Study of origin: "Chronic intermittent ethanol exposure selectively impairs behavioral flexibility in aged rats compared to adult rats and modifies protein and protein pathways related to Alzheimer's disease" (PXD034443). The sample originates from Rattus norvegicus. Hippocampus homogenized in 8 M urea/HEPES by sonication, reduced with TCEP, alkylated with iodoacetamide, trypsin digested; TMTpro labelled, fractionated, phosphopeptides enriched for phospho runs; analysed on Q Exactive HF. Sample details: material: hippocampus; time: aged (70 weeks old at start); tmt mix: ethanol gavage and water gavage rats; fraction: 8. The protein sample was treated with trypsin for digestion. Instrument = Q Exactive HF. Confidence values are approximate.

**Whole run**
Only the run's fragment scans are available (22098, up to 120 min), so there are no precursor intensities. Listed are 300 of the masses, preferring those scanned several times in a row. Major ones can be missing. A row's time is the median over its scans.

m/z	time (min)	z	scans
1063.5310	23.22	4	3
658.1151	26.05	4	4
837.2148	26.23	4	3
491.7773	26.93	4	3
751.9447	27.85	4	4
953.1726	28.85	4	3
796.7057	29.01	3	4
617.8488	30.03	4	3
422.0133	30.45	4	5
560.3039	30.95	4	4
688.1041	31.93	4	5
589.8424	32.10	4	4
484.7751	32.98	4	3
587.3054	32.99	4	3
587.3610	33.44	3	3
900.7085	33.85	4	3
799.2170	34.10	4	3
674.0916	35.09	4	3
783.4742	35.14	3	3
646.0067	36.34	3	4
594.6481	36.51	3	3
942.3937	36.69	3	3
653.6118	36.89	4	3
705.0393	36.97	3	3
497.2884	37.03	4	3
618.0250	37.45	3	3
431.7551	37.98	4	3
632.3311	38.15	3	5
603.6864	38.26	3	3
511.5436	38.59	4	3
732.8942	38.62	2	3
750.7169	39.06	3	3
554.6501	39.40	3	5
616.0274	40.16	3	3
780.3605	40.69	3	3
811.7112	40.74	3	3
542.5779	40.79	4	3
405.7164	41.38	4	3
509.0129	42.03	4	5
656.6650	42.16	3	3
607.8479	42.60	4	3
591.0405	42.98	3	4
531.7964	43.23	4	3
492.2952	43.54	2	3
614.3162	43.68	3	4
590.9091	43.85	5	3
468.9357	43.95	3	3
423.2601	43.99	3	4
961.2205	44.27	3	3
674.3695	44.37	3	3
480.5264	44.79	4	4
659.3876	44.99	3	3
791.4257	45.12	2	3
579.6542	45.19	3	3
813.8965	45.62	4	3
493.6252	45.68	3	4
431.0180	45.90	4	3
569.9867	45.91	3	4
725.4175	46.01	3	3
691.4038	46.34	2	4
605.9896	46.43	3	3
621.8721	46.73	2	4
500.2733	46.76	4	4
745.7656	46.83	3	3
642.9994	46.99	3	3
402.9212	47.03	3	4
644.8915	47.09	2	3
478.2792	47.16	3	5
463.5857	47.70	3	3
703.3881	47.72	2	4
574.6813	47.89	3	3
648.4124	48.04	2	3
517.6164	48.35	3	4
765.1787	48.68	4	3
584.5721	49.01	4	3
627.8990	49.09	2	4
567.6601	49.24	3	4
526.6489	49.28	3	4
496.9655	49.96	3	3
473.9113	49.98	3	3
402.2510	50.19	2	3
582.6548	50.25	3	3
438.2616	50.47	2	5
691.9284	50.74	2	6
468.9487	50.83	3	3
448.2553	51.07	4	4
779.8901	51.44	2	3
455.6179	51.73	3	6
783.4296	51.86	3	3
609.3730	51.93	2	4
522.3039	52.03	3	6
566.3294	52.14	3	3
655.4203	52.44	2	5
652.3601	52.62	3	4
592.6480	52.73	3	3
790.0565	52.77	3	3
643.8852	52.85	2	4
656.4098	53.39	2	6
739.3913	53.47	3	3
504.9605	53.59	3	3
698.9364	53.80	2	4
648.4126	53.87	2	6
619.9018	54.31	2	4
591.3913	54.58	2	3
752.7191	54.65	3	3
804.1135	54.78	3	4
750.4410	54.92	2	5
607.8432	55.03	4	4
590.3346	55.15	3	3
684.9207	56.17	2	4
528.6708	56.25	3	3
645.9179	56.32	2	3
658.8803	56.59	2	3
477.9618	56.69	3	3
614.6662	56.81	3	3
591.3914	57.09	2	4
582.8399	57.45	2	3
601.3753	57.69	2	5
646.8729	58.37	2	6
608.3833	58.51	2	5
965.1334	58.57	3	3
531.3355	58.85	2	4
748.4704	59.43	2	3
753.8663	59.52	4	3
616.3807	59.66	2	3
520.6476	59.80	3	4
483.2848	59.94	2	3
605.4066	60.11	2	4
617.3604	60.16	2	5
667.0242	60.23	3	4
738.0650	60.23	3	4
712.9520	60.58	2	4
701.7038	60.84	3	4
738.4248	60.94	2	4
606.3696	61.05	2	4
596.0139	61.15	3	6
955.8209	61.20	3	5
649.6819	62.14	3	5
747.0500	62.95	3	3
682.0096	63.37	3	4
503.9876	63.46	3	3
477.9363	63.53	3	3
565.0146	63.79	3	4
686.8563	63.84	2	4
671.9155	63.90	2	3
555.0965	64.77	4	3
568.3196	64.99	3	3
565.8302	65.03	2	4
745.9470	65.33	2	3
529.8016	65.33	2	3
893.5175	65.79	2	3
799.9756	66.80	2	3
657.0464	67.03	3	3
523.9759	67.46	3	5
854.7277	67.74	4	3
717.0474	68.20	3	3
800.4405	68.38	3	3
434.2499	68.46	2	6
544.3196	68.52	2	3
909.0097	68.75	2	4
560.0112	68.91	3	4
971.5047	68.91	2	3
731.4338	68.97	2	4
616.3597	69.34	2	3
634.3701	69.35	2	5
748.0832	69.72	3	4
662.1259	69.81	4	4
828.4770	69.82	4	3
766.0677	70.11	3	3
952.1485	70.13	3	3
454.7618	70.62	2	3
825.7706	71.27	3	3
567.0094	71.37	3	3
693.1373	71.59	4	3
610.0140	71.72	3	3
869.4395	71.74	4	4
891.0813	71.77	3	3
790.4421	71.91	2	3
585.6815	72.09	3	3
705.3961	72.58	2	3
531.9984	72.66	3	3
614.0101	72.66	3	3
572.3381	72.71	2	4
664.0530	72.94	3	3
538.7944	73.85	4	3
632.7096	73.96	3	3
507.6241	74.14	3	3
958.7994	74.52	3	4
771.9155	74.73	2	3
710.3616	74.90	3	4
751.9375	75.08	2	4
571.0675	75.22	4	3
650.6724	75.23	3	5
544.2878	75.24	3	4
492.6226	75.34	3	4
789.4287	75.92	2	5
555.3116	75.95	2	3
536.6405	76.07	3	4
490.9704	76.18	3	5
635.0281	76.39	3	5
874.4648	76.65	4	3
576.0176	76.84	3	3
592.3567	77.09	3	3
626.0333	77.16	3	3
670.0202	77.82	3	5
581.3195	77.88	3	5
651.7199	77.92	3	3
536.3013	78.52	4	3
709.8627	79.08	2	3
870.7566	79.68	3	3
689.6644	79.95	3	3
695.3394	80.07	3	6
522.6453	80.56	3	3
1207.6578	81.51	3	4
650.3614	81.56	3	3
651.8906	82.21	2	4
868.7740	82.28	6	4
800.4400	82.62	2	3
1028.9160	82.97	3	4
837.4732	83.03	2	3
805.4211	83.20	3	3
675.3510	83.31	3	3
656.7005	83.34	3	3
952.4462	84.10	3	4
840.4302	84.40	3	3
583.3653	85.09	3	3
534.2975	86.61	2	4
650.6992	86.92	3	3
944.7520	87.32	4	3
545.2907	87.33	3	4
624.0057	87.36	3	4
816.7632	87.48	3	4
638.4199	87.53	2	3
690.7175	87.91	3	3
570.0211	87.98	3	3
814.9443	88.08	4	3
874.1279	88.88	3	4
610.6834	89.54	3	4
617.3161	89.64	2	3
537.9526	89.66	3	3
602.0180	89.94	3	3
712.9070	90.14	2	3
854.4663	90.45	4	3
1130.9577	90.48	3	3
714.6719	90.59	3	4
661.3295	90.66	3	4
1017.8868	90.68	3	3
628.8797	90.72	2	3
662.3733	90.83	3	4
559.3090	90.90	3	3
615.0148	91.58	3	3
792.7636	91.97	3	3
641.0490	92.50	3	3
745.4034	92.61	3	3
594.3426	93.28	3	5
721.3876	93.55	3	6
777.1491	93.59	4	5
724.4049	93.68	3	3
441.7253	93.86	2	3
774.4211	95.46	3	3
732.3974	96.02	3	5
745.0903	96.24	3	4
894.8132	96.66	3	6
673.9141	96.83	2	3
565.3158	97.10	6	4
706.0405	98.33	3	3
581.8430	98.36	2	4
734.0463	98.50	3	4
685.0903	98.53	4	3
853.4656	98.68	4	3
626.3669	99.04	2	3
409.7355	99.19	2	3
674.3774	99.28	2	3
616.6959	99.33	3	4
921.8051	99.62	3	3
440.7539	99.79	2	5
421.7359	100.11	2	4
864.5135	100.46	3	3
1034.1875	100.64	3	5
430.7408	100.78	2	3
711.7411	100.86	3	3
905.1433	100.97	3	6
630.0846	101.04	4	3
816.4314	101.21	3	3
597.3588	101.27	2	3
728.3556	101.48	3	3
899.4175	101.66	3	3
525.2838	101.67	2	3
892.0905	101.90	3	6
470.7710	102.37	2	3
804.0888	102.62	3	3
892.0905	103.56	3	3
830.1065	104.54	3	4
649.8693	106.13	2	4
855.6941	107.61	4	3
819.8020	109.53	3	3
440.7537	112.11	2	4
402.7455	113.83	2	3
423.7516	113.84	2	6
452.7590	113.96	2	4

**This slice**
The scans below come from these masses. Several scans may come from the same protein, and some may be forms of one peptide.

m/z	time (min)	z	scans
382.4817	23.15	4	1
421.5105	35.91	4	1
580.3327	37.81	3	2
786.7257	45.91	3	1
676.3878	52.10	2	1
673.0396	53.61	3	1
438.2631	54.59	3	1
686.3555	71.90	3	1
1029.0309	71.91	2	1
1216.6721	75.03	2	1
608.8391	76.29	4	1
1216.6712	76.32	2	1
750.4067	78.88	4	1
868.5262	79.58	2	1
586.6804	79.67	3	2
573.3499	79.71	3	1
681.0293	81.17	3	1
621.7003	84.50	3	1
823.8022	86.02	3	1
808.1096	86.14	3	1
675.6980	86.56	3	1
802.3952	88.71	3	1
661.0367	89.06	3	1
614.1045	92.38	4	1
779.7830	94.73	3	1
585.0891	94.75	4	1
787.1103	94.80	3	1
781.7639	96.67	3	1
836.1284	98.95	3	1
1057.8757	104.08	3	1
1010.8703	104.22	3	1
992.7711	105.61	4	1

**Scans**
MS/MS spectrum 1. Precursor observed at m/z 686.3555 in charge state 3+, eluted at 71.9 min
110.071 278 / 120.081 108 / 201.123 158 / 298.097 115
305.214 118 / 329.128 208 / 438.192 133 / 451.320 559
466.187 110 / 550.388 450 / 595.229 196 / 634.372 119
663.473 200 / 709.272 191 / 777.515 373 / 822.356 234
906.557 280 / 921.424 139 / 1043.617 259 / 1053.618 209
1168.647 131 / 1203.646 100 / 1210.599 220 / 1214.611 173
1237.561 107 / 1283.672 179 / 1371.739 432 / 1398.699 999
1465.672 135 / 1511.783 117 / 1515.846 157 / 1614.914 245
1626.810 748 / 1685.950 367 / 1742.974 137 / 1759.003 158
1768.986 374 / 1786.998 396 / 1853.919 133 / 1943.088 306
Suggested sequence: [+304.2071]-SDNK[+304.2071]DDDIDIDAI (0.99)
Fragment annotation:
| m/z | ion |
|---|---|
| 305.214 | whole tag |
| 1053.618 | b4 |
| 1168.647 | b5 |
| 1283.672 | b6 |
| 1398.699 | b7 |
| 1511.783 | b8 |
| 1626.810 | b9 |

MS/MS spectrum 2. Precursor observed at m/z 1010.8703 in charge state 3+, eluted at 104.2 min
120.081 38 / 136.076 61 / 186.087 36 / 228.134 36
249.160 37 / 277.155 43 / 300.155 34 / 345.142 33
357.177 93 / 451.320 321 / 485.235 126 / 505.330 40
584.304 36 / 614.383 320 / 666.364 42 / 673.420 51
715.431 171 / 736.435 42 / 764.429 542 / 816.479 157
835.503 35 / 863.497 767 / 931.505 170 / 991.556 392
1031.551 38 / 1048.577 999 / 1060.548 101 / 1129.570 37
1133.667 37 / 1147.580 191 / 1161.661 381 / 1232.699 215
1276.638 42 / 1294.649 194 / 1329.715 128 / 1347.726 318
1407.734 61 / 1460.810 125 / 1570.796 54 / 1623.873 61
Suggested sequence: [+304.2071]-SLC[+57.0215]VVQGLADIYIFSEDTTYK[+304.2071] (0.99)
Fragment annotation:
| m/z | ion |
|---|---|
| 120.081 | Imm-F |
| 136.076 | Imm-Y |
| 186.087 | internal QG |
| 228.134 | internal VQ |
| 249.160 | internal IY-CO |
| 277.155 | internal IY |
| 300.155 | internal LAD |
| 357.177 | internal GLAD |
| 451.320 | y1 |
| 505.330 | b2 |
| 614.383 | y2 |
| 715.431 | y3 |
| 736.435 | a4 |
| 764.429 | b4 |
| 816.479 | y4 |
| 835.503 | a5 |
| 863.497 | b5 |
| 931.505 | y5 |
| 991.556 | b6 |
| 1031.551 | b7-NH3 |
| 1048.577 | b7 |
| 1060.548 | y6 |
| 1129.570 | y7-H2O |
| 1133.667 | a8 |
| 1147.580 | y7 |
| 1161.661 | b8 |
| 1232.699 | b9 |
| 1276.638 | y8-H2O |
| 1294.649 | y8 |
| 1329.715 | b10-H2O |
| 1347.726 | b10 |
| 1407.734 | y9 |
| 1460.810 | b11 |
| 1570.796 | y10 |
| 1623.873 | b12 |

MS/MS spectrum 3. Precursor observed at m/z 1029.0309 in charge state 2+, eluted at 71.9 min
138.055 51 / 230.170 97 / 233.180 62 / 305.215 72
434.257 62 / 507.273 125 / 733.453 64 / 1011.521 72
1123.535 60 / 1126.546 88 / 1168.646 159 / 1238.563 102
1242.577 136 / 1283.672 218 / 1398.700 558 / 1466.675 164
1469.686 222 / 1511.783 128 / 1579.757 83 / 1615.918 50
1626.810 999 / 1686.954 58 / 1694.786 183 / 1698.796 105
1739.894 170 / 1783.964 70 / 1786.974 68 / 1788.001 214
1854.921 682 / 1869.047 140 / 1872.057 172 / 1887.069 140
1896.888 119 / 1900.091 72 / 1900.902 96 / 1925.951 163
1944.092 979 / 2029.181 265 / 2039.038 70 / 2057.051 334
The same neutral mass as scan 1, in a different charge state and at about the same time. The peaks in common include scan 1's b5, b6, b7, b8 and b9.
Suggested sequence: [+304.2071]-SDNK[+304.2071]DDDIDIDAI (0.99)
Fragment annotation:
| m/z | ion |
|---|---|
| 305.215 | whole tag |
| 507.273 | b2 |
| 1168.646 | b5 |
| 1283.672 | b6 |
| 1398.700 | b7 |
| 1511.783 | b8 |
| 1626.810 | b9 |
| 1739.894 | b10 |
| 1854.921 | b11 |
| 1925.951 | b12 |
| 2057.051 | prec |

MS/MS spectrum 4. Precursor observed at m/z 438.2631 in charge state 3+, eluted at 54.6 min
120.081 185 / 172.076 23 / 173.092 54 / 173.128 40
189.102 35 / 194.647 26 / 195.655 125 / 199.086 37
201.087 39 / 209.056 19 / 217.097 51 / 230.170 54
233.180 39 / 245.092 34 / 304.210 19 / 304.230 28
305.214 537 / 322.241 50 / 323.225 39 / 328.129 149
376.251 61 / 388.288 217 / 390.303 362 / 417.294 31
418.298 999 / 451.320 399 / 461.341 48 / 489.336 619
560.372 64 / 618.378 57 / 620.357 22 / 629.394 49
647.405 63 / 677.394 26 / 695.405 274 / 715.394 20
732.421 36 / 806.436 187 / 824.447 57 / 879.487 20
Suggested sequence: [+304.2071]-LEAGGEK[+304.2071] as its M+1 isotope (0.35); or [+304.2071]-LAEGEGK[+304.2071] as its M+1 isotope (0.25); or other (0.40)
More than one sequence is compatible with the scan.
Fragment annotation (top candidate):
| m/z | ion |
|---|---|
| 305.214 | whole tag |
| 390.303 | a1 |
| 418.298 | b1 |
| 451.320 | y1 |
| 618.378 | b3 |
| 620.357 | y3-NH3 |
| 732.421 | b5 |

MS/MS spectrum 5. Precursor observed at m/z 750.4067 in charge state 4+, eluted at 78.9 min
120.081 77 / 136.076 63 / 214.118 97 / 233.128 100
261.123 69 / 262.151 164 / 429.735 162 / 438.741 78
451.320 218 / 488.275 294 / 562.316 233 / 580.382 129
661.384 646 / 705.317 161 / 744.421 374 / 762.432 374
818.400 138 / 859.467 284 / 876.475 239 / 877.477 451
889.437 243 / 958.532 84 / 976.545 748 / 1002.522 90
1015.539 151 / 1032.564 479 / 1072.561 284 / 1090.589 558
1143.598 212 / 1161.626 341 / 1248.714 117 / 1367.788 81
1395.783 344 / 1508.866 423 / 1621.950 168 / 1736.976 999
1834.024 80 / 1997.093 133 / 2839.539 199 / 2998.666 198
Suggested sequence: [+304.2071]-HAVGPRPQTFLLDPYIALNVDDSR (0.90)
Fragment annotation:
| m/z | ion |
|---|---|
| 120.081 | Imm-F |
| 136.076 | Imm-Y |
| 262.151 | y2 |
| 705.317 | y6 |
| 818.400 | y7 |
| 889.437 | y8 |
| 1002.522 | y9 |
| 1248.714 | b9 |
| 1367.788 | a10 |
| 1395.783 | b10 |
| 1508.866 | b11 |
| 1621.950 | b12 |
| 1736.976 | b13 |
| 1834.024 | b14 |
| 1997.093 | b15 |

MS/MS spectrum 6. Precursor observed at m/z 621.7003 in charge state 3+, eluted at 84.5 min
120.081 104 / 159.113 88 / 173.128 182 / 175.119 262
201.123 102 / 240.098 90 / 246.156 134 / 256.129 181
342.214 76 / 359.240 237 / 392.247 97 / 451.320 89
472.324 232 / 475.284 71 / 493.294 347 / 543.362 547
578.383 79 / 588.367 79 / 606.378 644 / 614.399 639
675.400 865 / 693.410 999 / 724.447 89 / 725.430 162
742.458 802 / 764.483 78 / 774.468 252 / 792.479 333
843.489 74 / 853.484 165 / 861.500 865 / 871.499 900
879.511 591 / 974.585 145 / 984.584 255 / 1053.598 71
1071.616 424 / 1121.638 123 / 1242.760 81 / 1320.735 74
Suggested sequence: [+304.2071]-STLSVSLEQAAILAR (0.99)
Fragment annotation:
| m/z | ion |
|---|---|
| 173.128 | internal LS-CO |
| 175.119 | y1 |
| 201.123 | internal LS |
| 246.156 | y2 |
| 342.214 | y3-NH3 |
| 359.240 | y3 |
| 392.247 | b1 |
| 472.324 | y4 |
| 475.284 | b2-H2O |
| 493.294 | b2 |
| 543.362 | y5 |
| 578.383 | a3 |
| 588.367 | b3-H2O |
| 606.378 | b3 |
| 614.399 | y6 |
| 675.400 | b4-H2O |
| 693.410 | b4 |
| 725.430 | y7-NH3 |
| 742.458 | y7 |
| 764.483 | a5 |
| 774.468 | b5-H2O |
| 792.479 | b5 |
| 853.484 | y8-H2O |
| 861.500 | b6-H2O |
| 871.499 | y8 |
| 879.511 | b6 |
| 974.585 | b7-H2O |
| 984.584 | y9 |
| 1053.598 | y10-H2O |
| 1071.616 | y10 |
| 1121.638 | b8 |
| 1320.735 | b10 |

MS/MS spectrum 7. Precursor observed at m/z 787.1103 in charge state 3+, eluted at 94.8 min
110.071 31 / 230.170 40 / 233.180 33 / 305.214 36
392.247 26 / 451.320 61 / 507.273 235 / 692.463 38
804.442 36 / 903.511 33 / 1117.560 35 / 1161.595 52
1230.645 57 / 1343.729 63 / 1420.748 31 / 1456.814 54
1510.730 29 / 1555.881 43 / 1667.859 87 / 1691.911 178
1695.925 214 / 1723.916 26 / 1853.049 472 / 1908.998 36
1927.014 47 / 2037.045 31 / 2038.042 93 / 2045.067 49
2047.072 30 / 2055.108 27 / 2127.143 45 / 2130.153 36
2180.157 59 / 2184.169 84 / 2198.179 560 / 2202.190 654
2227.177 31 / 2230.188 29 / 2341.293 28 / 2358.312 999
Suggested sequence: [+304.2071]-SDPSIVLLLQC[+57.0215]DIQK[+304.2071] with a sodium ion in place of a proton (+21.982 Da) (unlocalised) (0.90)
Fragment annotation:
| m/z | ion |
|---|---|
| 305.214 | whole tag |
| 392.247 | b1 |
| 451.320 | y1 |
| 507.273 | b2 |
| 692.463 | y3 |
| 804.442 | b5 |
| 903.511 | b6 |
| 1117.560 | y6 |
| 1230.645 | y7 |
| 1343.729 | y8 |
| 1456.814 | y9 |
| 1555.881 | y10 |
| 1667.859 | b12 |
| 1853.049 | y13 |
| 1908.998 | b14 |

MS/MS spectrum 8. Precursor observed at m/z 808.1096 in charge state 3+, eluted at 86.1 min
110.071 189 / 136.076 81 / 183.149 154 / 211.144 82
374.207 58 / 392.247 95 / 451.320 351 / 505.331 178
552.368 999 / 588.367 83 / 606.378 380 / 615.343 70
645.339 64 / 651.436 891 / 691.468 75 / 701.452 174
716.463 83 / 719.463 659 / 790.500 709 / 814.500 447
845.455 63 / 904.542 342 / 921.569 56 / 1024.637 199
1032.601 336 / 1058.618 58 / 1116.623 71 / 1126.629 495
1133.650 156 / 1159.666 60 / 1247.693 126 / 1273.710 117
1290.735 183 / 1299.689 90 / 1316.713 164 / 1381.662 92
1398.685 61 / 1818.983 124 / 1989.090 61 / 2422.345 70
Suggested sequence: [+304.2071]-SITIANQTNC[+47.9847]PLYVTK[+304.2071] (0.90)
Fragment annotation:
| m/z | ion |
|---|---|
| 136.076 | Imm-Y |
| 183.149 | internal PL-CO |
| 211.144 | internal PL |
| 374.207 | internal PLY |
| 392.247 | b1 |
| 451.320 | y1 |
| 505.331 | b2 |
| 552.368 | y2 |
| 588.367 | b3-H2O |
| 606.378 | b3 |
| 645.339 | y8^2+ |
| 651.436 | y3 |
| 691.468 | a4 |
| 701.452 | b4-H2O |
| 719.463 | b4 |
| 790.500 | b5 |
| 814.500 | y4 |
| 904.542 | b6 |
| 1024.637 | y6 |
| 1032.601 | b7 |
| 1116.623 | b8-NH3 |
| 1133.650 | b8 |
| 1247.693 | b9 |
| 1381.662 | b10-NH3 |
| 1398.685 | b10 |

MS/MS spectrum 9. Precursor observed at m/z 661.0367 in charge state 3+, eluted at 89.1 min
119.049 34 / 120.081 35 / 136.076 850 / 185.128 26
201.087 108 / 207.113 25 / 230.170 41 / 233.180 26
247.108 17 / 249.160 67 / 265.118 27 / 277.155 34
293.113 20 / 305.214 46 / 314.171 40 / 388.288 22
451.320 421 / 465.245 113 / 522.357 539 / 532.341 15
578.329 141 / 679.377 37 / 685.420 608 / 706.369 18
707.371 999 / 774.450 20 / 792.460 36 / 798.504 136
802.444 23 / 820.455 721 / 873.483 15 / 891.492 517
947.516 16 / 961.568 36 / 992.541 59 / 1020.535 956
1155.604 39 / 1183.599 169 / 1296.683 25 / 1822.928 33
Suggested sequence: [+304.2071]-C[+57.0215]LELAEYLYAK[+304.2071] (0.99)
Fragment annotation:
| m/z | ion |
|---|---|
| 136.076 | Imm-Y |
| 185.128 | internal LA |
| 201.087 | internal AE |
| 249.160 | internal YL-CO |
| 265.118 | internal EY-CO |
| 277.155 | internal YL |
| 293.113 | internal EY |
| 305.214 | whole tag |
| 314.171 | internal ELA |
| 451.320 | y1 |
| 465.245 | b1 |
| 522.357 | y2 |
| 578.329 | b2 |
| 679.377 | a3 |
| 685.420 | y3 |
| 707.371 | b3 |
| 792.460 | a4 |
| 798.504 | y4 |
| 802.444 | b4-H2O |
| 820.455 | b4 |
| 873.483 | b5-H2O |
| 891.492 | b5 |
| 961.568 | y5 |
| 992.541 | a6 |
| 1020.535 | b6 |
| 1155.604 | a7 |
| 1183.599 | b7 |
| 1296.683 | b8 |

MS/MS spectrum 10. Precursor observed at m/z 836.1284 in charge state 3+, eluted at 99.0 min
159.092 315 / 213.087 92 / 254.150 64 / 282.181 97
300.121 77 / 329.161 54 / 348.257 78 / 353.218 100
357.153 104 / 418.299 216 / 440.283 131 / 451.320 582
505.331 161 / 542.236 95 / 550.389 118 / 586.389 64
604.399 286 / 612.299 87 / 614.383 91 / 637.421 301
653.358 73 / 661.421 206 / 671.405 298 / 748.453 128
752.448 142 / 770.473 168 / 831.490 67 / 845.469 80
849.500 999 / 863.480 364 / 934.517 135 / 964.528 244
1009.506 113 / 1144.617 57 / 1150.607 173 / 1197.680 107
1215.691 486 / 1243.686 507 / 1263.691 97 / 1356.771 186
Suggested sequence: [+304.2071]-ISVGSDAD[-18.0106]LVIWDPDSVK[+304.2071] (0.85); or other (0.15)
Fragment annotation:
| m/z | ion |
|---|---|
| 159.092 | Imm-W |
| 213.087 | internal DP |
| 300.121 | internal PDS |
| 418.299 | b1 |
| 451.320 | y1 |
| 505.331 | b2 |
| 550.389 | y2 |
| 586.389 | b3-H2O |
| 604.399 | b3 |
| 637.421 | y3 |
| 661.421 | b4 |
| 748.453 | b5 |
| 752.448 | y4 |
| 831.490 | y5-H2O |
| 845.469 | b6-H2O |
| 849.500 | y5 |
| 863.480 | b6 |
| 934.517 | b7 |
| 964.528 | y6 |
| 1144.617 | b9 |
| 1150.607 | y7 |
| 1215.691 | a10 |
| 1243.686 | b10 |
| 1263.691 | y8 |
| 1356.771 | b11 |

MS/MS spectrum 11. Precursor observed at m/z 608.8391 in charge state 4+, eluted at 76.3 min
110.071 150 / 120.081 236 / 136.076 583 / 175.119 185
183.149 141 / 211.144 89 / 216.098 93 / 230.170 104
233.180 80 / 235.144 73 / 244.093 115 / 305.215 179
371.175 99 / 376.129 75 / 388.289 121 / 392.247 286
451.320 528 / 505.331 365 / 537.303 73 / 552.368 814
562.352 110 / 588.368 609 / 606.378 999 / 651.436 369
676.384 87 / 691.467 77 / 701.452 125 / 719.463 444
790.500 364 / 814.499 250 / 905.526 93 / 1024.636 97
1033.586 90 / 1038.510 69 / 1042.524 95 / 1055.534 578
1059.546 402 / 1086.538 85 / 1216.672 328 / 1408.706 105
Compared with scan 8, the neutral mass is about 10.02 Da heavier. Recurring here: that scan's b3, b4, b5, y1, y2, y3, y4 and y6. Moved by the same mass: scan 8's b10 to 1408.706.
Suggested sequence: [+304.2071]-SITIAN[+0.9840]QTNC[+57.0215]PLYVTK[+304.2071] (0.95)
Fragment annotation:
| m/z | ion |
|---|---|
| 136.076 | Imm-Y |
| 183.149 | internal PL-CO |
| 211.144 | internal PL |
| 216.098 | internal TN |
| 244.093 | internal N[+0.9840]Q |
| 305.215 | whole tag |
| 371.175 | internal C[+57.0215]PL |
| 376.129 | internal TNC[+57.0215] |
| 392.247 | b1 |
| 451.320 | y1 |
| 505.331 | b2 |
| 552.368 | y2 |
| 588.368 | b3-H2O |
| 606.378 | b3 |
| 651.436 | y3 |
| 691.467 | a4 |
| 701.452 | b4-H2O |
| 719.463 | b4 |
| 790.500 | b5 |
| 814.499 | y4 |
| 905.526 | b6 |
| 1024.636 | y6 |
| 1033.586 | b7 |
| 1216.672 | prec^2+ |
| 1408.706 | b10 |

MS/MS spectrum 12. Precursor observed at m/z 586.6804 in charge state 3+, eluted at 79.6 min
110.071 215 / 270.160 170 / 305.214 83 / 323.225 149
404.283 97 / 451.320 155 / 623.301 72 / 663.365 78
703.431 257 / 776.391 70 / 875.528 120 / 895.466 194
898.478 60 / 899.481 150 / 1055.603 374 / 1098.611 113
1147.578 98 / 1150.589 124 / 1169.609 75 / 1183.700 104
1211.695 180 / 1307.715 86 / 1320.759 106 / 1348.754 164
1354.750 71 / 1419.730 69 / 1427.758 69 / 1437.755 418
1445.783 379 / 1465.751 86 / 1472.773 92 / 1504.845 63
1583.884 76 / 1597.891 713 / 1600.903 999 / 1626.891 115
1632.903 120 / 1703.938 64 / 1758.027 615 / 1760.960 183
Suggested sequence: not identified

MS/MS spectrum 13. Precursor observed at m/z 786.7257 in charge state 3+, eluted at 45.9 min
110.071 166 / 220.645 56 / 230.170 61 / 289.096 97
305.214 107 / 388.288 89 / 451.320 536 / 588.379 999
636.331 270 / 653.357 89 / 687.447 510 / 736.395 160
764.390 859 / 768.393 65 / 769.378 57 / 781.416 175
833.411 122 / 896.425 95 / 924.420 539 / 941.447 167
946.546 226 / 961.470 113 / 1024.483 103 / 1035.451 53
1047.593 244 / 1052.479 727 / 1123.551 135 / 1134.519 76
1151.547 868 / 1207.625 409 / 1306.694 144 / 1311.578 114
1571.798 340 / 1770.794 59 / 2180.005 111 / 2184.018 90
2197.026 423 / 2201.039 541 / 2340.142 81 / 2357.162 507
Suggested sequence: unidentified

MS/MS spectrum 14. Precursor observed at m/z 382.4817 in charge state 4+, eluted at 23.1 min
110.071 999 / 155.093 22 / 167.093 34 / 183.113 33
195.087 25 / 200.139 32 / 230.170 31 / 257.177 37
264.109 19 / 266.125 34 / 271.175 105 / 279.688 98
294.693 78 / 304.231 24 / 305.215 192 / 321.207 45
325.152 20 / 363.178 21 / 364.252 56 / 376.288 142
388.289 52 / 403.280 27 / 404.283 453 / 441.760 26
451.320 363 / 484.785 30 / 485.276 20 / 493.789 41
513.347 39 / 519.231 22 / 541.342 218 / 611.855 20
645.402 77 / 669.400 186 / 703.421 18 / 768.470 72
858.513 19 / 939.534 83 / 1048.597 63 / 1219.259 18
Suggested sequence: [+304.2071]-VHQVNGHK[+304.2071] (0.99)
Fragment annotation:
| m/z | ion |
|---|---|
| 110.071 | Imm-H |
| 167.093 | internal GH-CO |
| 195.087 | internal GH |
| 266.125 | internal HQ |
| 271.175 | b2^2+ |
| 294.693 | y2^2+ |
| 305.215 | whole tag |
| 376.288 | a1 |
| 404.283 | b1 |
| 441.760 | b5^2+ |
| 451.320 | y1 |
| 485.276 | y6-NH3^2+ |
| 493.789 | y6^2+ |
| 513.347 | a2 |
| 541.342 | b2 |
| 645.402 | y3 |
| 669.400 | b3 |
| 768.470 | b4 |
| 858.513 | y5 |
| 939.534 | b6 |

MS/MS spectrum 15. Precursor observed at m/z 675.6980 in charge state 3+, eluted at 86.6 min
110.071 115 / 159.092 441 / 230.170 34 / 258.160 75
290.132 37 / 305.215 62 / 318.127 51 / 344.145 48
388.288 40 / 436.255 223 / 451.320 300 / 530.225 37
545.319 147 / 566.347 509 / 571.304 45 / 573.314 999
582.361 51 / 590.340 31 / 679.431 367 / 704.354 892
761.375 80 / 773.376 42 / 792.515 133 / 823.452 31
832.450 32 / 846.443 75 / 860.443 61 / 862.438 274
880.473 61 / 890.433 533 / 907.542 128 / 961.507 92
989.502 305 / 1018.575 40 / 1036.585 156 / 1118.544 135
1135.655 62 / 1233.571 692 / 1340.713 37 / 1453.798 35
Suggested sequence: [+304.2071]-MHMWVEDLLDK[+304.2071] (0.99)
Fragment annotation:
| m/z | ion |
|---|---|
| 110.071 | Imm-H |
| 159.092 | Imm-W |
| 290.132 | internal MW-CO |
| 305.215 | whole tag |
| 318.127 | internal MW |
| 344.145 | internal VED |
| 436.255 | b1 |
| 451.320 | y1 |
| 530.225 | internal WVED |
| 545.319 | a2 |
| 566.347 | y2 |
| 573.314 | b2 |
| 679.431 | y3 |
| 704.354 | b3 |
| 792.515 | y4 |
| 862.438 | a4 |
| 890.433 | b4 |
| 907.542 | y5 |
| 961.507 | a5 |
| 989.502 | b5 |
| 1018.575 | y6-H2O |
| 1036.585 | y6 |
| 1118.544 | b6 |
| 1135.655 | y7 |
| 1233.571 | b7 |

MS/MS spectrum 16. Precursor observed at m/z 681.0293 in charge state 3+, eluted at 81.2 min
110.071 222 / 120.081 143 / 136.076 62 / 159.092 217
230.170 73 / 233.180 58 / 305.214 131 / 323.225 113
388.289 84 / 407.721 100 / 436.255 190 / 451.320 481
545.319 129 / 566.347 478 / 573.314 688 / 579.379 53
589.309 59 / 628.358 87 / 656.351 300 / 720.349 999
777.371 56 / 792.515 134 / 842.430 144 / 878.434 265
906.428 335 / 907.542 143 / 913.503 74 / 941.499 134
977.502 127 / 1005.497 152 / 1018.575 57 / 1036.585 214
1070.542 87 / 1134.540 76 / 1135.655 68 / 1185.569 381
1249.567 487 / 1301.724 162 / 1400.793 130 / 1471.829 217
Relative to scan 15, the neutral mass is about 15.99 Da heavier. The peaks in common include that scan's b1, b2, y1, y2, y4, y5, y6 and y7. Moved by the same mass: that scan's b3 to 720.349, b4 to 906.428, b5 to 1005.497, b6 to 1134.540, b7 to 1249.567.
Suggested sequence: [+304.2071]-MHM[+15.9949]WVEDLLDK[+304.2071] (0.98)
Fragment annotation:
| m/z | ion |
|---|---|
| 110.071 | Imm-H |
| 159.092 | Imm-W |
| 305.214 | whole tag |
| 436.255 | b1 |
| 451.320 | y1 |
| 545.319 | a2 |
| 566.347 | y2 |
| 573.314 | b2 |
| 656.351 | b3-CH4SO |
| 720.349 | b3 |
| 792.515 | y4 |
| 842.430 | b4-CH4SO |
| 878.434 | a4 |
| 906.428 | b4 |
| 907.542 | y5 |
| 941.499 | b5-CH4SO |
| 977.502 | a5 |
| 1005.497 | b5 |
| 1018.575 | y6-H2O |
| 1036.585 | y6 |
| 1070.542 | b6-CH4SO |
| 1134.540 | b6 |
| 1135.655 | y7 |
| 1185.569 | b7-CH4SO |
| 1249.567 | b7 |

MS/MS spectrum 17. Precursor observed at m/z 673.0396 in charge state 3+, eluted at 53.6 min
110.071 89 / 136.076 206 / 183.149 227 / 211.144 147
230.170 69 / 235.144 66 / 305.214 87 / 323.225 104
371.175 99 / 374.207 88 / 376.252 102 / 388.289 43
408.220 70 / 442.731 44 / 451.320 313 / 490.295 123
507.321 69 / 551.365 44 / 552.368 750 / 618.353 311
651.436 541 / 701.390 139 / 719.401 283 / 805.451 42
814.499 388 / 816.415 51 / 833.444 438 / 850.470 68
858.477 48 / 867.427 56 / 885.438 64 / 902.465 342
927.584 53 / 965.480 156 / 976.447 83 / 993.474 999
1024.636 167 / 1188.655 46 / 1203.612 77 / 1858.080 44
Compared with scan 8, the neutral mass is about 405.21 Da lighter. Recurring here: that scan's y1, y2, y3, y4 and y6. Moved by the same mass: that scan's b10 to 993.474 (b6 here).
Suggested sequence: [+304.2071]-ANQTNC[+57.0215]PLYVTK[+304.2071] (0.99)
Fragment annotation:
| m/z | ion |
|---|---|
| 136.076 | Imm-Y |
| 183.149 | internal PL-CO |
| 211.144 | internal PL |
| 305.214 | whole tag |
| 371.175 | internal C[+57.0215]PL |
| 374.207 | internal PLY |
| 376.252 | b1 |
| 451.320 | y1 |
| 490.295 | b2 |
| 552.368 | y2 |
| 618.353 | b3 |
| 651.436 | y3 |
| 701.390 | b4-H2O |
| 719.401 | b4 |
| 805.451 | a5 |
| 814.499 | y4 |
| 816.415 | b5-NH3 |
| 833.444 | b5 |
| 927.584 | y5 |
| 965.480 | a6 |
| 976.447 | b6-NH3 |
| 993.474 | b6 |
| 1024.636 | y6 |
| 1203.612 | b8 |

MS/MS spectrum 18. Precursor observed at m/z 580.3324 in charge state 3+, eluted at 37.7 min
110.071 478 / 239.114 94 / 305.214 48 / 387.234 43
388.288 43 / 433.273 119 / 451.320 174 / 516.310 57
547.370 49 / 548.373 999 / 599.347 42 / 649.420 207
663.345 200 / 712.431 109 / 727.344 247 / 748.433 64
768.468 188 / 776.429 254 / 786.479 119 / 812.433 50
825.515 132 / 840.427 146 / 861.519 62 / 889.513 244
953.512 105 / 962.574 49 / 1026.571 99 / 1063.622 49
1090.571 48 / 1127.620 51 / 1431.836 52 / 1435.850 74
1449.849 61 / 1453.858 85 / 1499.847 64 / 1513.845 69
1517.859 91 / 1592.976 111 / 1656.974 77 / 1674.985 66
Suggested sequence: [+304.2071]-QM[+15.9949]M[+15.9949]LIHTPK[+304.2071] (0.99)
Fragment annotation:
| m/z | ion |
|---|---|
| 110.071 | Imm-H |
| 239.114 | internal HT |
| 305.214 | whole tag |
| 387.234 | y7^3+ |
| 433.273 | b1 |
| 451.320 | y1 |
| 516.310 | b2-CH4SO |
| 548.373 | y2 |
| 649.420 | y3 |
| 663.345 | b3-CH4SO |
| 727.344 | b3 |
| 768.468 | y4-H2O |
| 776.429 | b4-CH4SO |
| 786.479 | y4 |
| 812.433 | a4 |
| 840.427 | b4 |
| 889.513 | b5-CH4SO |
| 953.512 | b5 |
| 1026.571 | b6-CH4SO |
| 1090.571 | b6 |
| 1127.620 | b7-CH4SO |

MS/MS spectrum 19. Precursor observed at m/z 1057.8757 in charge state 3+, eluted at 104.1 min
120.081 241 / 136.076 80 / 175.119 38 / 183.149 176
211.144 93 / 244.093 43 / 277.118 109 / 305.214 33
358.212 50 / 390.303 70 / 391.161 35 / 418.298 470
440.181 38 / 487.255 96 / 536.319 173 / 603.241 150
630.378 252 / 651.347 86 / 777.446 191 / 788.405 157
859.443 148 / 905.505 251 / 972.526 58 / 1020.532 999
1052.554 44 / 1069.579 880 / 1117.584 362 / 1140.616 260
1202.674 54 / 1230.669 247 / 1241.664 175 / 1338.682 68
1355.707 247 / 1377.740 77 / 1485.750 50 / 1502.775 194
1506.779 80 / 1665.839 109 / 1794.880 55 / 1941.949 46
Suggested sequence: [+304.2071]-LPDFQDPIFEYFNTAPLAHDLTFR (0.99)
Fragment annotation:
| m/z | ion |
|---|---|
| 120.081 | Imm-F |
| 136.076 | Imm-Y |
| 175.119 | y1 |
| 183.149 | internal PI-CO |
| 211.144 | internal PI |
| 244.093 | internal QD |
| 277.118 | internal FE |
| 305.214 | whole tag |
| 358.212 | internal PIF |
| 390.303 | a1 |
| 391.161 | internal DFQ |
| 418.298 | b1 |
| 440.181 | internal FEY |
| 487.255 | internal PIFE |
| 536.319 | y4 |
| 603.241 | internal PDFQD |
| 630.378 | b3 |
| 651.347 | y5 |
| 777.446 | b4 |
| 788.405 | y6 |
| 859.443 | y7 |
| 905.505 | b5 |
| 972.526 | y8 |
| 1020.532 | b6 |
| 1052.554 | y9-NH3 |
| 1069.579 | y9 |
| 1117.584 | b7 |
| 1140.616 | y10 |
| 1202.674 | a8 |
| 1230.669 | b8 |
| 1241.664 | y11 |
| 1338.682 | y12-NH3 |
| 1355.707 | y12 |
| 1377.740 | b9 |
| 1485.750 | y13-NH3 |
| 1502.775 | y13 |
| 1506.779 | b10 |
| 1665.839 | y14 |
| 1794.880 | y15 |
| 1941.949 | y16 |

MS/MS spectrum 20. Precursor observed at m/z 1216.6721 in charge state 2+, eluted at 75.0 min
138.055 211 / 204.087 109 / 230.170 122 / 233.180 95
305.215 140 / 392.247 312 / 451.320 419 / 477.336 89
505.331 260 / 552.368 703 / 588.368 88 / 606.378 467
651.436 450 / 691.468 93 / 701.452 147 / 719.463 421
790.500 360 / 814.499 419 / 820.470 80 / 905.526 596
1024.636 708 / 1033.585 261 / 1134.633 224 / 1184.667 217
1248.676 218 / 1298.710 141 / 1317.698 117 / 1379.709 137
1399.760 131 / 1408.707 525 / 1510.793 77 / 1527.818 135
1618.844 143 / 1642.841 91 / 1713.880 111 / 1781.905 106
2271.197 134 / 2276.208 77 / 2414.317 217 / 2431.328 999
The same neutral mass as scan 11, at another charge. Recurring here: scan 11's b6, b7, b10, y1, y2, y3, y4 and y6.
Suggested sequence: [+304.2071]-SITIAN[+0.9840]QTNC[+57.0215]PLYVTK[+304.2071] (0.99)
Fragment annotation:
| m/z | ion |
|---|---|
| 305.215 | whole tag |
| 392.247 | b1 |
| 451.320 | y1 |
| 477.336 | a2 |
| 505.331 | b2 |
| 552.368 | y2 |
| 588.368 | b3-H2O |
| 606.378 | b3 |
| 651.436 | y3 |
| 691.468 | a4 |
| 701.452 | b4-H2O |
| 719.463 | b4 |
| 790.500 | b5 |
| 814.499 | y4 |
| 905.526 | b6 |
| 1024.636 | y6 |
| 1033.585 | b7 |
| 1134.633 | b8 |
| 1184.667 | y7 |
| 1248.676 | b9 |
| 1298.710 | y8 |
| 1399.760 | y9 |
| 1408.707 | b10 |
| 1510.793 | y10-NH3 |
| 1527.818 | y10 |
| 1618.844 | b12 |
| 1642.841 | y11 |
| 1713.880 | y12 |
| 1781.905 | b13 |

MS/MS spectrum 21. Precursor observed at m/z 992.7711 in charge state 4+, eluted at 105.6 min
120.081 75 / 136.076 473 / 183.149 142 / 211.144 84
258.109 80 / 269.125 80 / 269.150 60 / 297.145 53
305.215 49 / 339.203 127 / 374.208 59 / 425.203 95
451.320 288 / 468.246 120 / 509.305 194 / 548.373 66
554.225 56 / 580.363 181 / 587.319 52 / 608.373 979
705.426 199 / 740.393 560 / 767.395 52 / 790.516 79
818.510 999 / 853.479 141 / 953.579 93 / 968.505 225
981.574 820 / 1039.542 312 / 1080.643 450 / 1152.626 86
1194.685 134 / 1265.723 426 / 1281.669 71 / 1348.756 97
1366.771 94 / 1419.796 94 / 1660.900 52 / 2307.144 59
Suggested sequence: [+304.2071]-GFVPLYVNATAGTTVYGAFDPIQEIADIC[+57.0215]EK[+304.2071] (0.99)
Fragment annotation:
| m/z | ion |
|---|---|
| 120.081 | Imm-F |
| 136.076 | Imm-Y |
| 183.149 | internal PL-CO |
| 211.144 | internal PL |
| 258.109 | internal QE |
| 305.215 | whole tag |
| 339.203 | internal PIQ |
| 374.208 | internal PLY |
| 451.320 | y1 |
| 468.246 | internal PIQE |
| 509.305 | b2 |
| 580.363 | y2 |
| 587.319 | internal PLYVN |
| 608.373 | b3 |
| 705.426 | b4 |
| 740.393 | y3 |
| 790.516 | a5 |
| 818.510 | b5 |
| 853.479 | y4 |
| 953.579 | a6 |
| 968.505 | y5 |
| 981.574 | b6 |
| 1039.542 | y6 |
| 1080.643 | b7 |
| 1152.626 | y7 |
| 1194.685 | b8 |
| 1265.723 | b9 |
| 1281.669 | y8 |
| 1348.756 | b10-H2O |
| 1366.771 | b10 |
| 1419.796 | b11-H2O |

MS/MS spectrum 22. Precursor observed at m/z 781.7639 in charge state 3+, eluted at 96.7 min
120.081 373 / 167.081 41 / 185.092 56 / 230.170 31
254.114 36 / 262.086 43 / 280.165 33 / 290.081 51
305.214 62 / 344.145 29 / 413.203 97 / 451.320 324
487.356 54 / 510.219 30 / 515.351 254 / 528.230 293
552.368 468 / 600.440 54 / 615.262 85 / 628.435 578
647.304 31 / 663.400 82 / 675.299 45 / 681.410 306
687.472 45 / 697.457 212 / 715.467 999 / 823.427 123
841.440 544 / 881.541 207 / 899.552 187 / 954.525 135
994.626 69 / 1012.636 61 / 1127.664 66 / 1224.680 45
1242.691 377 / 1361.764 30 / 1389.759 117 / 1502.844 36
Suggested sequence: [+304.2071]-PLLSPSIDDFLC[+57.0215]ETK[+304.2071] (0.99)
Fragment annotation:
| m/z | ion |
|---|---|
| 120.081 | Imm-F |
| 167.081 | internal SP-H2O |
| 185.092 | internal SP |
| 262.086 | internal C[+57.0215]E-CO |
| 290.081 | internal C[+57.0215]E |
| 305.214 | whole tag |
| 344.145 | internal IDD |
| 413.203 | internal PSID |
| 451.320 | y1 |
| 487.356 | a2 |
| 515.351 | b2 |
| 528.230 | internal PSIDD |
| 552.368 | y2 |
| 600.440 | a3 |
| 628.435 | b3 |
| 663.400 | y3-H2O |
| 675.299 | internal PSIDDF |
| 681.410 | y3 |
| 687.472 | a4 |
| 697.457 | b4-H2O |
| 715.467 | b4 |
| 823.427 | y4-H2O |
| 841.440 | y4 |
| 881.541 | b6-H2O |
| 899.552 | b6 |
| 954.525 | y5 |
| 994.626 | b7-H2O |
| 1012.636 | b7 |
| 1127.664 | b8 |
| 1224.680 | b9-H2O |
| 1242.691 | b9 |
| 1361.764 | a10 |
| 1389.759 | b10 |
| 1502.844 | b11 |

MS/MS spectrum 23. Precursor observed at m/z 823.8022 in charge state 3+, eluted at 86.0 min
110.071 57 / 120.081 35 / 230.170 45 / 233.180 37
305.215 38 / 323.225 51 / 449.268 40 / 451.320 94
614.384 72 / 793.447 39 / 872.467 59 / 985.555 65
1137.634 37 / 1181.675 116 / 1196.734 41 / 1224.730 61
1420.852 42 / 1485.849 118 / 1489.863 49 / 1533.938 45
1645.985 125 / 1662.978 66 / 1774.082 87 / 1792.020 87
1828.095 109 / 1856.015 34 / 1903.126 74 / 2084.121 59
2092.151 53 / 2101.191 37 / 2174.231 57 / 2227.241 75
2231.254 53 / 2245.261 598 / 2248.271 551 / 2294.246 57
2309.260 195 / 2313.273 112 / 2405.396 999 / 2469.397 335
Suggested sequence: [+304.2071]-M[+15.9949]DELRPLIPVLEEYK[+304.2071] (0.90)
Fragment annotation:
| m/z | ion |
|---|---|
| 305.215 | whole tag |
| 451.320 | y1 |
| 614.384 | y2 |
| 872.467 | y4 |
| 985.555 | y5 |
| 1181.675 | y7 |
| 1224.730 | b8-CH4SO |
| 1420.852 | b10-CH4SO |
| 1533.938 | b11-CH4SO |
| 1662.978 | b12-CH4SO |
| 1774.082 | y12 |
| 1792.020 | b13-CH4SO |
| 1856.015 | b13 |
| 1903.126 | y13 |
| 2469.397 | prec |

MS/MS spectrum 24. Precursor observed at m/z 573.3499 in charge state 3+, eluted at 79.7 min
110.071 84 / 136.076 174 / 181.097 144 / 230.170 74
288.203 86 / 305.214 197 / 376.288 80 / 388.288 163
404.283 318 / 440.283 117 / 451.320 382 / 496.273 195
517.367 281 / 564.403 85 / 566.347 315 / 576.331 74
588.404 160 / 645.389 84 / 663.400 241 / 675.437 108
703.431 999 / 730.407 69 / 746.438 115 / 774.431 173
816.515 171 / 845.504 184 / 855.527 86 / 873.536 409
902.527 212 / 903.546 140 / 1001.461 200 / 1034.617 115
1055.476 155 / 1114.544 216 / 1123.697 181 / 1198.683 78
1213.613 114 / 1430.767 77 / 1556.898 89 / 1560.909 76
Suggested sequence: unidentified

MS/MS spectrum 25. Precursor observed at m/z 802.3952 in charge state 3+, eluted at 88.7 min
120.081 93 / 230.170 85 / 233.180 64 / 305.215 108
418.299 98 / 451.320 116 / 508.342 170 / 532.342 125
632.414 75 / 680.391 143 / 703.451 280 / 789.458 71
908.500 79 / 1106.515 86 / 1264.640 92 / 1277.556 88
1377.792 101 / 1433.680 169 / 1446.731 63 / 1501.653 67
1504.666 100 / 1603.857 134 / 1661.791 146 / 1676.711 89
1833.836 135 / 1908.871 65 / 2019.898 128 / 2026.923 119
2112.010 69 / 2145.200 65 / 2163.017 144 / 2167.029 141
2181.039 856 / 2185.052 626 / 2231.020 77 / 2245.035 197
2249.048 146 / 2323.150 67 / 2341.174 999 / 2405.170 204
Suggested sequence: [+304.2071]-LNWAFNM[+15.9949]YDLDGDGK[+304.2071] with a sodium ion in place of a proton (+21.982 Da); the site is not settled (0.40); or other (0.60)
Fragment annotation:
| m/z | ion |
|---|---|
| 120.081 | Imm-F |
| 305.215 | whole tag |
| 418.299 | b1 |
| 451.320 | y1 |
| 508.342 | y2 |
| 532.342 | b2 |
| 680.391 | y4 |
| 789.458 | b4 |
| 908.500 | y6 |
| 1433.680 | b9-CH4SO |
| 1661.791 | b11-CH4SO |
| 1833.836 | b13-CH4SO |
| 2405.170 | prec |

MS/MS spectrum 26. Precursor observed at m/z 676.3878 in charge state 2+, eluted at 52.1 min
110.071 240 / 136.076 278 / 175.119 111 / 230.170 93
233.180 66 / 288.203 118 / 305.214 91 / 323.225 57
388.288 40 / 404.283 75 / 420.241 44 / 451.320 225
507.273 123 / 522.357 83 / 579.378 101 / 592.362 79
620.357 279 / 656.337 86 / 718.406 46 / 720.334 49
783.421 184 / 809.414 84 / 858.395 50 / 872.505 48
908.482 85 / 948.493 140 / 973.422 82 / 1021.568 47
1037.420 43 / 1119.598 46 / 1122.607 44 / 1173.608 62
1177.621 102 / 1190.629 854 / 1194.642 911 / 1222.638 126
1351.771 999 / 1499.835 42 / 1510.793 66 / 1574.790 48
Suggested sequence: [+304.2071]-VSSAC[+57.0215]VLVGR (0.90)
Fragment annotation:
| m/z | ion |
|---|---|
| 175.119 | y1 |
| 305.214 | whole tag |
| 404.283 | b1 |
| 809.414 | b5 |
| 908.482 | b6 |
| 948.493 | y9 |
| 1021.568 | b7 |
| 1351.771 | prec |

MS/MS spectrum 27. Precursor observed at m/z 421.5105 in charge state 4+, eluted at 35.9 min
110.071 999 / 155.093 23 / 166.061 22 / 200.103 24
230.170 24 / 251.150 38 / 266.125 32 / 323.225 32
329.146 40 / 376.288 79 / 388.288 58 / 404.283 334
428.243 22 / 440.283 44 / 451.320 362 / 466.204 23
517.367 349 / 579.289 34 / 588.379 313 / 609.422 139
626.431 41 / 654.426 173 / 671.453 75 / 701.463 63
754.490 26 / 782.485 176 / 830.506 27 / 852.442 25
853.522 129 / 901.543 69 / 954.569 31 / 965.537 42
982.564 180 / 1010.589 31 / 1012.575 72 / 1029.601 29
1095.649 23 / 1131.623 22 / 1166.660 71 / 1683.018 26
Suggested sequence: [+304.2071]-VLHQAELHK[+304.2071] (0.99)
Fragment annotation:
| m/z | ion |
|---|---|
| 110.071 | Imm-H |
| 200.103 | internal QA |
| 251.150 | internal LH |
| 266.125 | internal HQ |
| 329.146 | internal QAE |
| 376.288 | a1 |
| 404.283 | b1 |
| 451.320 | y1 |
| 466.204 | internal HQAE |
| 517.367 | b2 |
| 588.379 | y2 |
| 626.431 | a3 |
| 654.426 | b3 |
| 701.463 | y3 |
| 754.490 | a4 |
| 782.485 | b4 |
| 830.506 | y4 |
| 853.522 | b5 |
| 901.543 | y5 |
| 954.569 | a6 |
| 965.537 | b6-NH3 |
| 982.564 | b6 |
| 1012.575 | y6-NH3 |
| 1029.601 | y6 |
| 1095.649 | b7 |
| 1166.660 | y7 |
| 1683.018 | prec |

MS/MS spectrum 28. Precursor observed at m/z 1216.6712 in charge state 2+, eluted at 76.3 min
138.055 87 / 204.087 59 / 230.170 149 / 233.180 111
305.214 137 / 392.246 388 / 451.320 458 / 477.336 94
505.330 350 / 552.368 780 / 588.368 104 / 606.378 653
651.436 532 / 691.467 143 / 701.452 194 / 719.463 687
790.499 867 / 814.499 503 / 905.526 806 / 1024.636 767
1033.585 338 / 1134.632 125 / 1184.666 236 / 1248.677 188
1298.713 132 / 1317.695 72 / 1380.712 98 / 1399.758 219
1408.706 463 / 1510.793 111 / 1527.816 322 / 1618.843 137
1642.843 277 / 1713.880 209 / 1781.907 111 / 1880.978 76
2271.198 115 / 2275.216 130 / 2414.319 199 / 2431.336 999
The same neutral mass as scan 11, at another charge and at about the same time. The peaks in common include that scan's b6, b7, b10, y1, y2, y3, y4 and y6.
Suggested sequence: [+304.2071]-SITIAN[+0.9840]QTNC[+57.0215]PLYVTK[+304.2071] (0.99)
Fragment annotation:
| m/z | ion |
|---|---|
| 305.214 | whole tag |
| 392.246 | b1 |
| 451.320 | y1 |
| 477.336 | a2 |
| 505.330 | b2 |
| 552.368 | y2 |
| 588.368 | b3-H2O |
| 606.378 | b3 |
| 651.436 | y3 |
| 691.467 | a4 |
| 701.452 | b4-H2O |
| 719.463 | b4 |
| 790.499 | b5 |
| 814.499 | y4 |
| 905.526 | b6 |
| 1024.636 | y6 |
| 1033.585 | b7 |
| 1134.632 | b8 |
| 1184.666 | y7 |
| 1248.677 | b9 |
| 1298.713 | y8 |
| 1380.712 | a10 |
| 1399.758 | y9 |
| 1408.706 | b10 |
| 1510.793 | y10-NH3 |
| 1527.816 | y10 |
| 1618.843 | b12 |
| 1642.843 | y11 |
| 1713.880 | y12 |
| 1781.907 | b13 |
| 1880.978 | b14 |

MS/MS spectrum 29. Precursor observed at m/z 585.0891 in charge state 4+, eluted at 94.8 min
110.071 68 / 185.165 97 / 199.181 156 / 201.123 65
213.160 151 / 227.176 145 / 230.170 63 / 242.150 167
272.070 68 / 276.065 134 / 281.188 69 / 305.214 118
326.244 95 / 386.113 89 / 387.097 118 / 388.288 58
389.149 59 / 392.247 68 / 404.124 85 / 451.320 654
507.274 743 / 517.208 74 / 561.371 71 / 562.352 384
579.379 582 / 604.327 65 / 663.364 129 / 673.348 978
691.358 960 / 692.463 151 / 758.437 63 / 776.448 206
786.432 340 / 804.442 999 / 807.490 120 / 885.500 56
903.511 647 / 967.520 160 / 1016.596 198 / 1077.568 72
Relative to scan 7, the neutral mass is about 21.98 Da lighter. The peaks in common include scan 7's b1, b2, b5, b6, y1 and y3.
Suggested sequence: [+304.2071]-SDPSIVLLLQC[+57.0215]DIQK[+304.2071] (0.99)
Fragment annotation:
| m/z | ion |
|---|---|
| 185.165 | internal IV-CO |
| 199.181 | internal LL-CO |
| 201.123 | internal SI |
| 213.160 | internal IV |
| 227.176 | internal LL |
| 242.150 | internal LQ |
| 276.065 | internal C[+57.0215]D |
| 305.214 | whole tag |
| 326.244 | internal IVL |
| 389.149 | internal C[+57.0215]DI |
| 392.247 | b1 |
| 404.124 | internal QC[+57.0215]D |
| 451.320 | y1 |
| 507.274 | b2 |
| 517.208 | internal LQC[+57.0215]D |
| 561.371 | y2-H2O |
| 562.352 | y2-NH3 |
| 579.379 | y2 |
| 604.327 | b3 |
| 663.364 | a4 |
| 673.348 | b4-H2O |
| 691.358 | b4 |
| 692.463 | y3 |
| 776.448 | a5 |
| 786.432 | b5-H2O |
| 804.442 | b5 |
| 807.490 | y4 |
| 885.500 | b6-H2O |
| 903.511 | b6 |
| 967.520 | y5 |
| 1016.596 | b7 |
| 1077.568 | y6-H2O |

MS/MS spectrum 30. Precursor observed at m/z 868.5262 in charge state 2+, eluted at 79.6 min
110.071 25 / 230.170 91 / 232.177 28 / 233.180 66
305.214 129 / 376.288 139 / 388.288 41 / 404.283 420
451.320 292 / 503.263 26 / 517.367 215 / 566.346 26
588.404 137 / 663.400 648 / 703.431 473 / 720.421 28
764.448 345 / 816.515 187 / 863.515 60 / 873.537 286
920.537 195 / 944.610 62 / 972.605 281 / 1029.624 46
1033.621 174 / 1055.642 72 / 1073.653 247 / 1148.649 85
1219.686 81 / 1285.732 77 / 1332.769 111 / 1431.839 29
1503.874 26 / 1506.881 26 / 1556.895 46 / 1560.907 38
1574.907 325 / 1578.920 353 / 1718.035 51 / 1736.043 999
Suggested sequence: [+304.2071]-VLADLGVTPDK[+304.2071] (0.99)
Fragment annotation:
| m/z | ion |
|---|---|
| 305.214 | whole tag |
| 376.288 | a1 |
| 404.283 | b1 |
| 451.320 | y1 |
| 517.367 | b2 |
| 566.346 | y2 |
| 588.404 | b3 |
| 663.400 | y3 |
| 703.431 | b4 |
| 764.448 | y4 |
| 816.515 | b5 |
| 863.515 | y5 |
| 873.537 | b6 |
| 920.537 | y6 |
| 944.610 | a7 |
| 972.605 | b7 |
| 1033.621 | y7 |
| 1055.642 | b8-H2O |
| 1073.653 | b8 |
| 1148.649 | y8 |
| 1219.686 | y9 |
| 1285.732 | b10 |
| 1332.769 | y10 |
| 1736.043 | prec |

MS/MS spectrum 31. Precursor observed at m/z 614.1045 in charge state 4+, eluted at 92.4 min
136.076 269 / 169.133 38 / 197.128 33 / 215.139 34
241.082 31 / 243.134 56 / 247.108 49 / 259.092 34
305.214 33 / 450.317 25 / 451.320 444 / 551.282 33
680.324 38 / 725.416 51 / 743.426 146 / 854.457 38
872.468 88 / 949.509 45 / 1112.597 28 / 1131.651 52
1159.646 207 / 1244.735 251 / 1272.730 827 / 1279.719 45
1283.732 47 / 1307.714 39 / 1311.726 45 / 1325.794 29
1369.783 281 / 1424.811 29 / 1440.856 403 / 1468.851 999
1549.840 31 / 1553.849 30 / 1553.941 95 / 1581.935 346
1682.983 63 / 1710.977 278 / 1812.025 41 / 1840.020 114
Compared with scan 23, the neutral mass is about 16.00 Da lighter. Recurring here: that scan's y1 and y4. Shifted by that mass: scan 23's b13 to 1840.020.
Suggested sequence: [+304.2071]-MDELRPLIPVLEEYK[+304.2071] (0.99)
Fragment annotation:
| m/z | ion |
|---|---|
| 136.076 | Imm-Y |
| 169.133 | internal PV-CO |
| 197.128 | internal PV |
| 215.139 | internal EL-CO |
| 241.082 | internal EE-H2O |
| 243.134 | internal EL |
| 259.092 | internal EE |
| 305.214 | whole tag |
| 451.320 | y1 |
| 551.282 | b2 |
| 680.324 | b3 |
| 725.416 | y3-H2O |
| 743.426 | y3 |
| 854.457 | y4-H2O |
| 872.468 | y4 |
| 949.509 | b5 |
| 1131.651 | a7 |
| 1159.646 | b7 |
| 1244.735 | a8 |
| 1272.730 | b8 |
| 1369.783 | b9 |
| 1440.856 | a10 |
| 1468.851 | b10 |
| 1553.941 | a11 |
| 1581.935 | b11 |
| 1682.983 | a12 |
| 1710.977 | b12 |
| 1812.025 | a13 |
| 1840.020 | b13 |

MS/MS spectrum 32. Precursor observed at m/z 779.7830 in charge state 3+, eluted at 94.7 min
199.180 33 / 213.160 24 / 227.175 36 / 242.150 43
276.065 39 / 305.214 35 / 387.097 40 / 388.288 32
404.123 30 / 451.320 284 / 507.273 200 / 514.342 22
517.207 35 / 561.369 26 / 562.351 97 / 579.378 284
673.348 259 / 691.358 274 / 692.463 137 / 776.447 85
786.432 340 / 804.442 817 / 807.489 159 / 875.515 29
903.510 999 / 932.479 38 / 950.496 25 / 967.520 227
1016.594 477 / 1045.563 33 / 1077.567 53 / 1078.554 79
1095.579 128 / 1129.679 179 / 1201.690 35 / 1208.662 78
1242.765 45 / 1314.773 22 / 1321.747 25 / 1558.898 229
Same neutral mass as scan 29, at another charge and at about the same time. The peaks in common include that scan's b5, b6, b7, y1, y2, y3, y4 and y5.
Suggested sequence: [+304.2071]-SDPSIVLLLQC[+57.0215]DIQK[+304.2071] (0.99)
Fragment annotation:
| m/z | ion |
|---|---|
| 199.180 | internal LL-CO |
| 213.160 | internal IV |
| 227.175 | internal LL |
| 242.150 | internal LQ |
| 276.065 | internal C[+57.0215]D |
| 305.214 | whole tag |
| 404.123 | internal QC[+57.0215]D |
| 451.320 | y1 |
| 507.273 | b2 |
| 517.207 | internal LQC[+57.0215]D |
| 561.369 | y2-H2O |
| 562.351 | y2-NH3 |
| 579.378 | y2 |
| 673.348 | b4-H2O |
| 691.358 | b4 |
| 692.463 | y3 |
| 776.447 | a5 |
| 786.432 | b5-H2O |
| 804.442 | b5 |
| 807.489 | y4 |
| 875.515 | a6 |
| 903.510 | b6 |
| 950.496 | y5-NH3 |
| 967.520 | y5 |
| 1016.594 | b7 |
| 1077.567 | y6-H2O |
| 1078.554 | y6-NH3 |
| 1095.579 | y6 |
| 1129.679 | b8 |
| 1208.662 | y7 |
| 1242.765 | b9 |
| 1321.747 | y8 |

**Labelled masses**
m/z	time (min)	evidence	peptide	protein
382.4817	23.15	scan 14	[+304.2071]-VHQVNGHK[+304.2071]	Prkce (or a close relative)
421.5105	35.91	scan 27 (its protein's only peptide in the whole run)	[+304.2071]-VLHQAELHK[+304.2071]	Pdzd2 (rests on one peptide)
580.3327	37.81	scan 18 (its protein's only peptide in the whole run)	[+304.2071]-QM[+15.9949]M[+15.9949]LIHTPK[+304.2071]	Mt-atp6 (rests on one peptide)
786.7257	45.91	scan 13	unassigned	-
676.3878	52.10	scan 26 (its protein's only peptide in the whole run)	[+304.2071]-VSSAC[+57.0215]VLVGR	Fam234a (rests on one peptide)
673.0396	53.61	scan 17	[+304.2071]-ANQTNC[+57.0215]PLYVTK[+304.2071]	Dpysl2
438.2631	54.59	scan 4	[+304.2071]-LEAGGEK[+304.2071] as its M+1 isotope (only a guess)	-
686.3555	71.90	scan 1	[+304.2071]-SDNK[+304.2071]DDDIDIDAI	Eif5
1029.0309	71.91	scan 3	[+304.2071]-SDNK[+304.2071]DDDIDIDAI	Eif5
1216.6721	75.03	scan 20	[+304.2071]-SITIAN[+0.9840]QTNC[+57.0215]PLYVTK[+304.2071]	Dpysl2
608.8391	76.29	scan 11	[+304.2071]-SITIAN[+0.9840]QTNC[+57.0215]PLYVTK[+304.2071]	Dpysl2
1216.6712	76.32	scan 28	[+304.2071]-SITIAN[+0.9840]QTNC[+57.0215]PLYVTK[+304.2071]	Dpysl2
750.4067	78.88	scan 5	[+304.2071]-HAVGPRPQTFLLDPYIALNVDDSR	Prkce
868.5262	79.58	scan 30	[+304.2071]-VLADLGVTPDK[+304.2071]	Prkce
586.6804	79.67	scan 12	unassigned	-
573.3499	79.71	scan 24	unassigned	-
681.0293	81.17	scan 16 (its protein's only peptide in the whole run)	[+304.2071]-MHM[+15.9949]WVEDLLDK[+304.2071]	Pcyox1 (rests on one peptide)
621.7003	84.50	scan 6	[+304.2071]-STLSVSLEQAAILAR	Prex1
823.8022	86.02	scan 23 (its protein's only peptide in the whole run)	[+304.2071]-M[+15.9949]DELRPLIPVLEEYK[+304.2071]	Olfm1 (rests on one peptide)
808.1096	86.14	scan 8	[+304.2071]-SITIANQTNC[+47.9847]PLYVTK[+304.2071]	Dpysl2
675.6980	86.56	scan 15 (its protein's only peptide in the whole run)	[+304.2071]-MHMWVEDLLDK[+304.2071]	Pcyox1 (rests on one peptide)
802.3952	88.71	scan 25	[+304.2071]-LNWAFNM[+15.9949]YDLDGDGK[+304.2071] and a sodium ion in place of a proton (+21.982 Da), position not fixed by the fragments (only a guess)	Vsnl1, if the peptide is right
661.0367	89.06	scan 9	[+304.2071]-C[+57.0215]LELAEYLYAK[+304.2071]	Gad1
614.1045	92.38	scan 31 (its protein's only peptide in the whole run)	[+304.2071]-MDELRPLIPVLEEYK[+304.2071]	Olfm1 (rests on one peptide)
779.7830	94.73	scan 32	[+304.2071]-SDPSIVLLLQC[+57.0215]DIQK[+304.2071]	Vsnl1
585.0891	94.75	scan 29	[+304.2071]-SDPSIVLLLQC[+57.0215]DIQK[+304.2071]	Vsnl1
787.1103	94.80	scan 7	[+304.2071]-SDPSIVLLLQC[+57.0215]DIQK[+304.2071] plus a sodium ion in place of a proton (+21.982 Da), site not determined	Vsnl1
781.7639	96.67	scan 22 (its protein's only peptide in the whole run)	[+304.2071]-PLLSPSIDDFLC[+57.0215]ETK[+304.2071]	Pex5l (rests on one peptide)
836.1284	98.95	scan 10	[+304.2071]-ISVGSDAD[-18.0106]LVIWDPDSVK[+304.2071]	Dpysl2
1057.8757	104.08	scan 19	[+304.2071]-LPDFQDPIFEYFNTAPLAHDLTFR	Cdc42bpb
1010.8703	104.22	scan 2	[+304.2071]-SLC[+57.0215]VVQGLADIYIFSEDTTYK[+304.2071]	Inpp1
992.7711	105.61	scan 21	[+304.2071]-GFVPLYVNATAGTTVYGAFDPIQEIADIC[+57.0215]EK[+304.2071]	Gad1

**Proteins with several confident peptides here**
- Scans 5, 14 and 30: 3 peptides of Protein kinase C epsilon type (Prkce, P09216). These scans cover residues 27-50, 164-171 and 302-312 of its 737 residues. 1 of the peptides could also come from a close relative.
- Scans 8, 10, 11, 17, 20 and 28: 3 peptides of Dihydropyrimidinase-related protein 2 (Dpysl2, P47942). These scans cover residues 239-254 and 401-418 of its 572 residues.
- Scans 9 and 21: 2 peptides of Glutamate decarboxylase 1 (Gad1, P18088). These scans cover residues 334-364 and 482-492 of its 593 residues.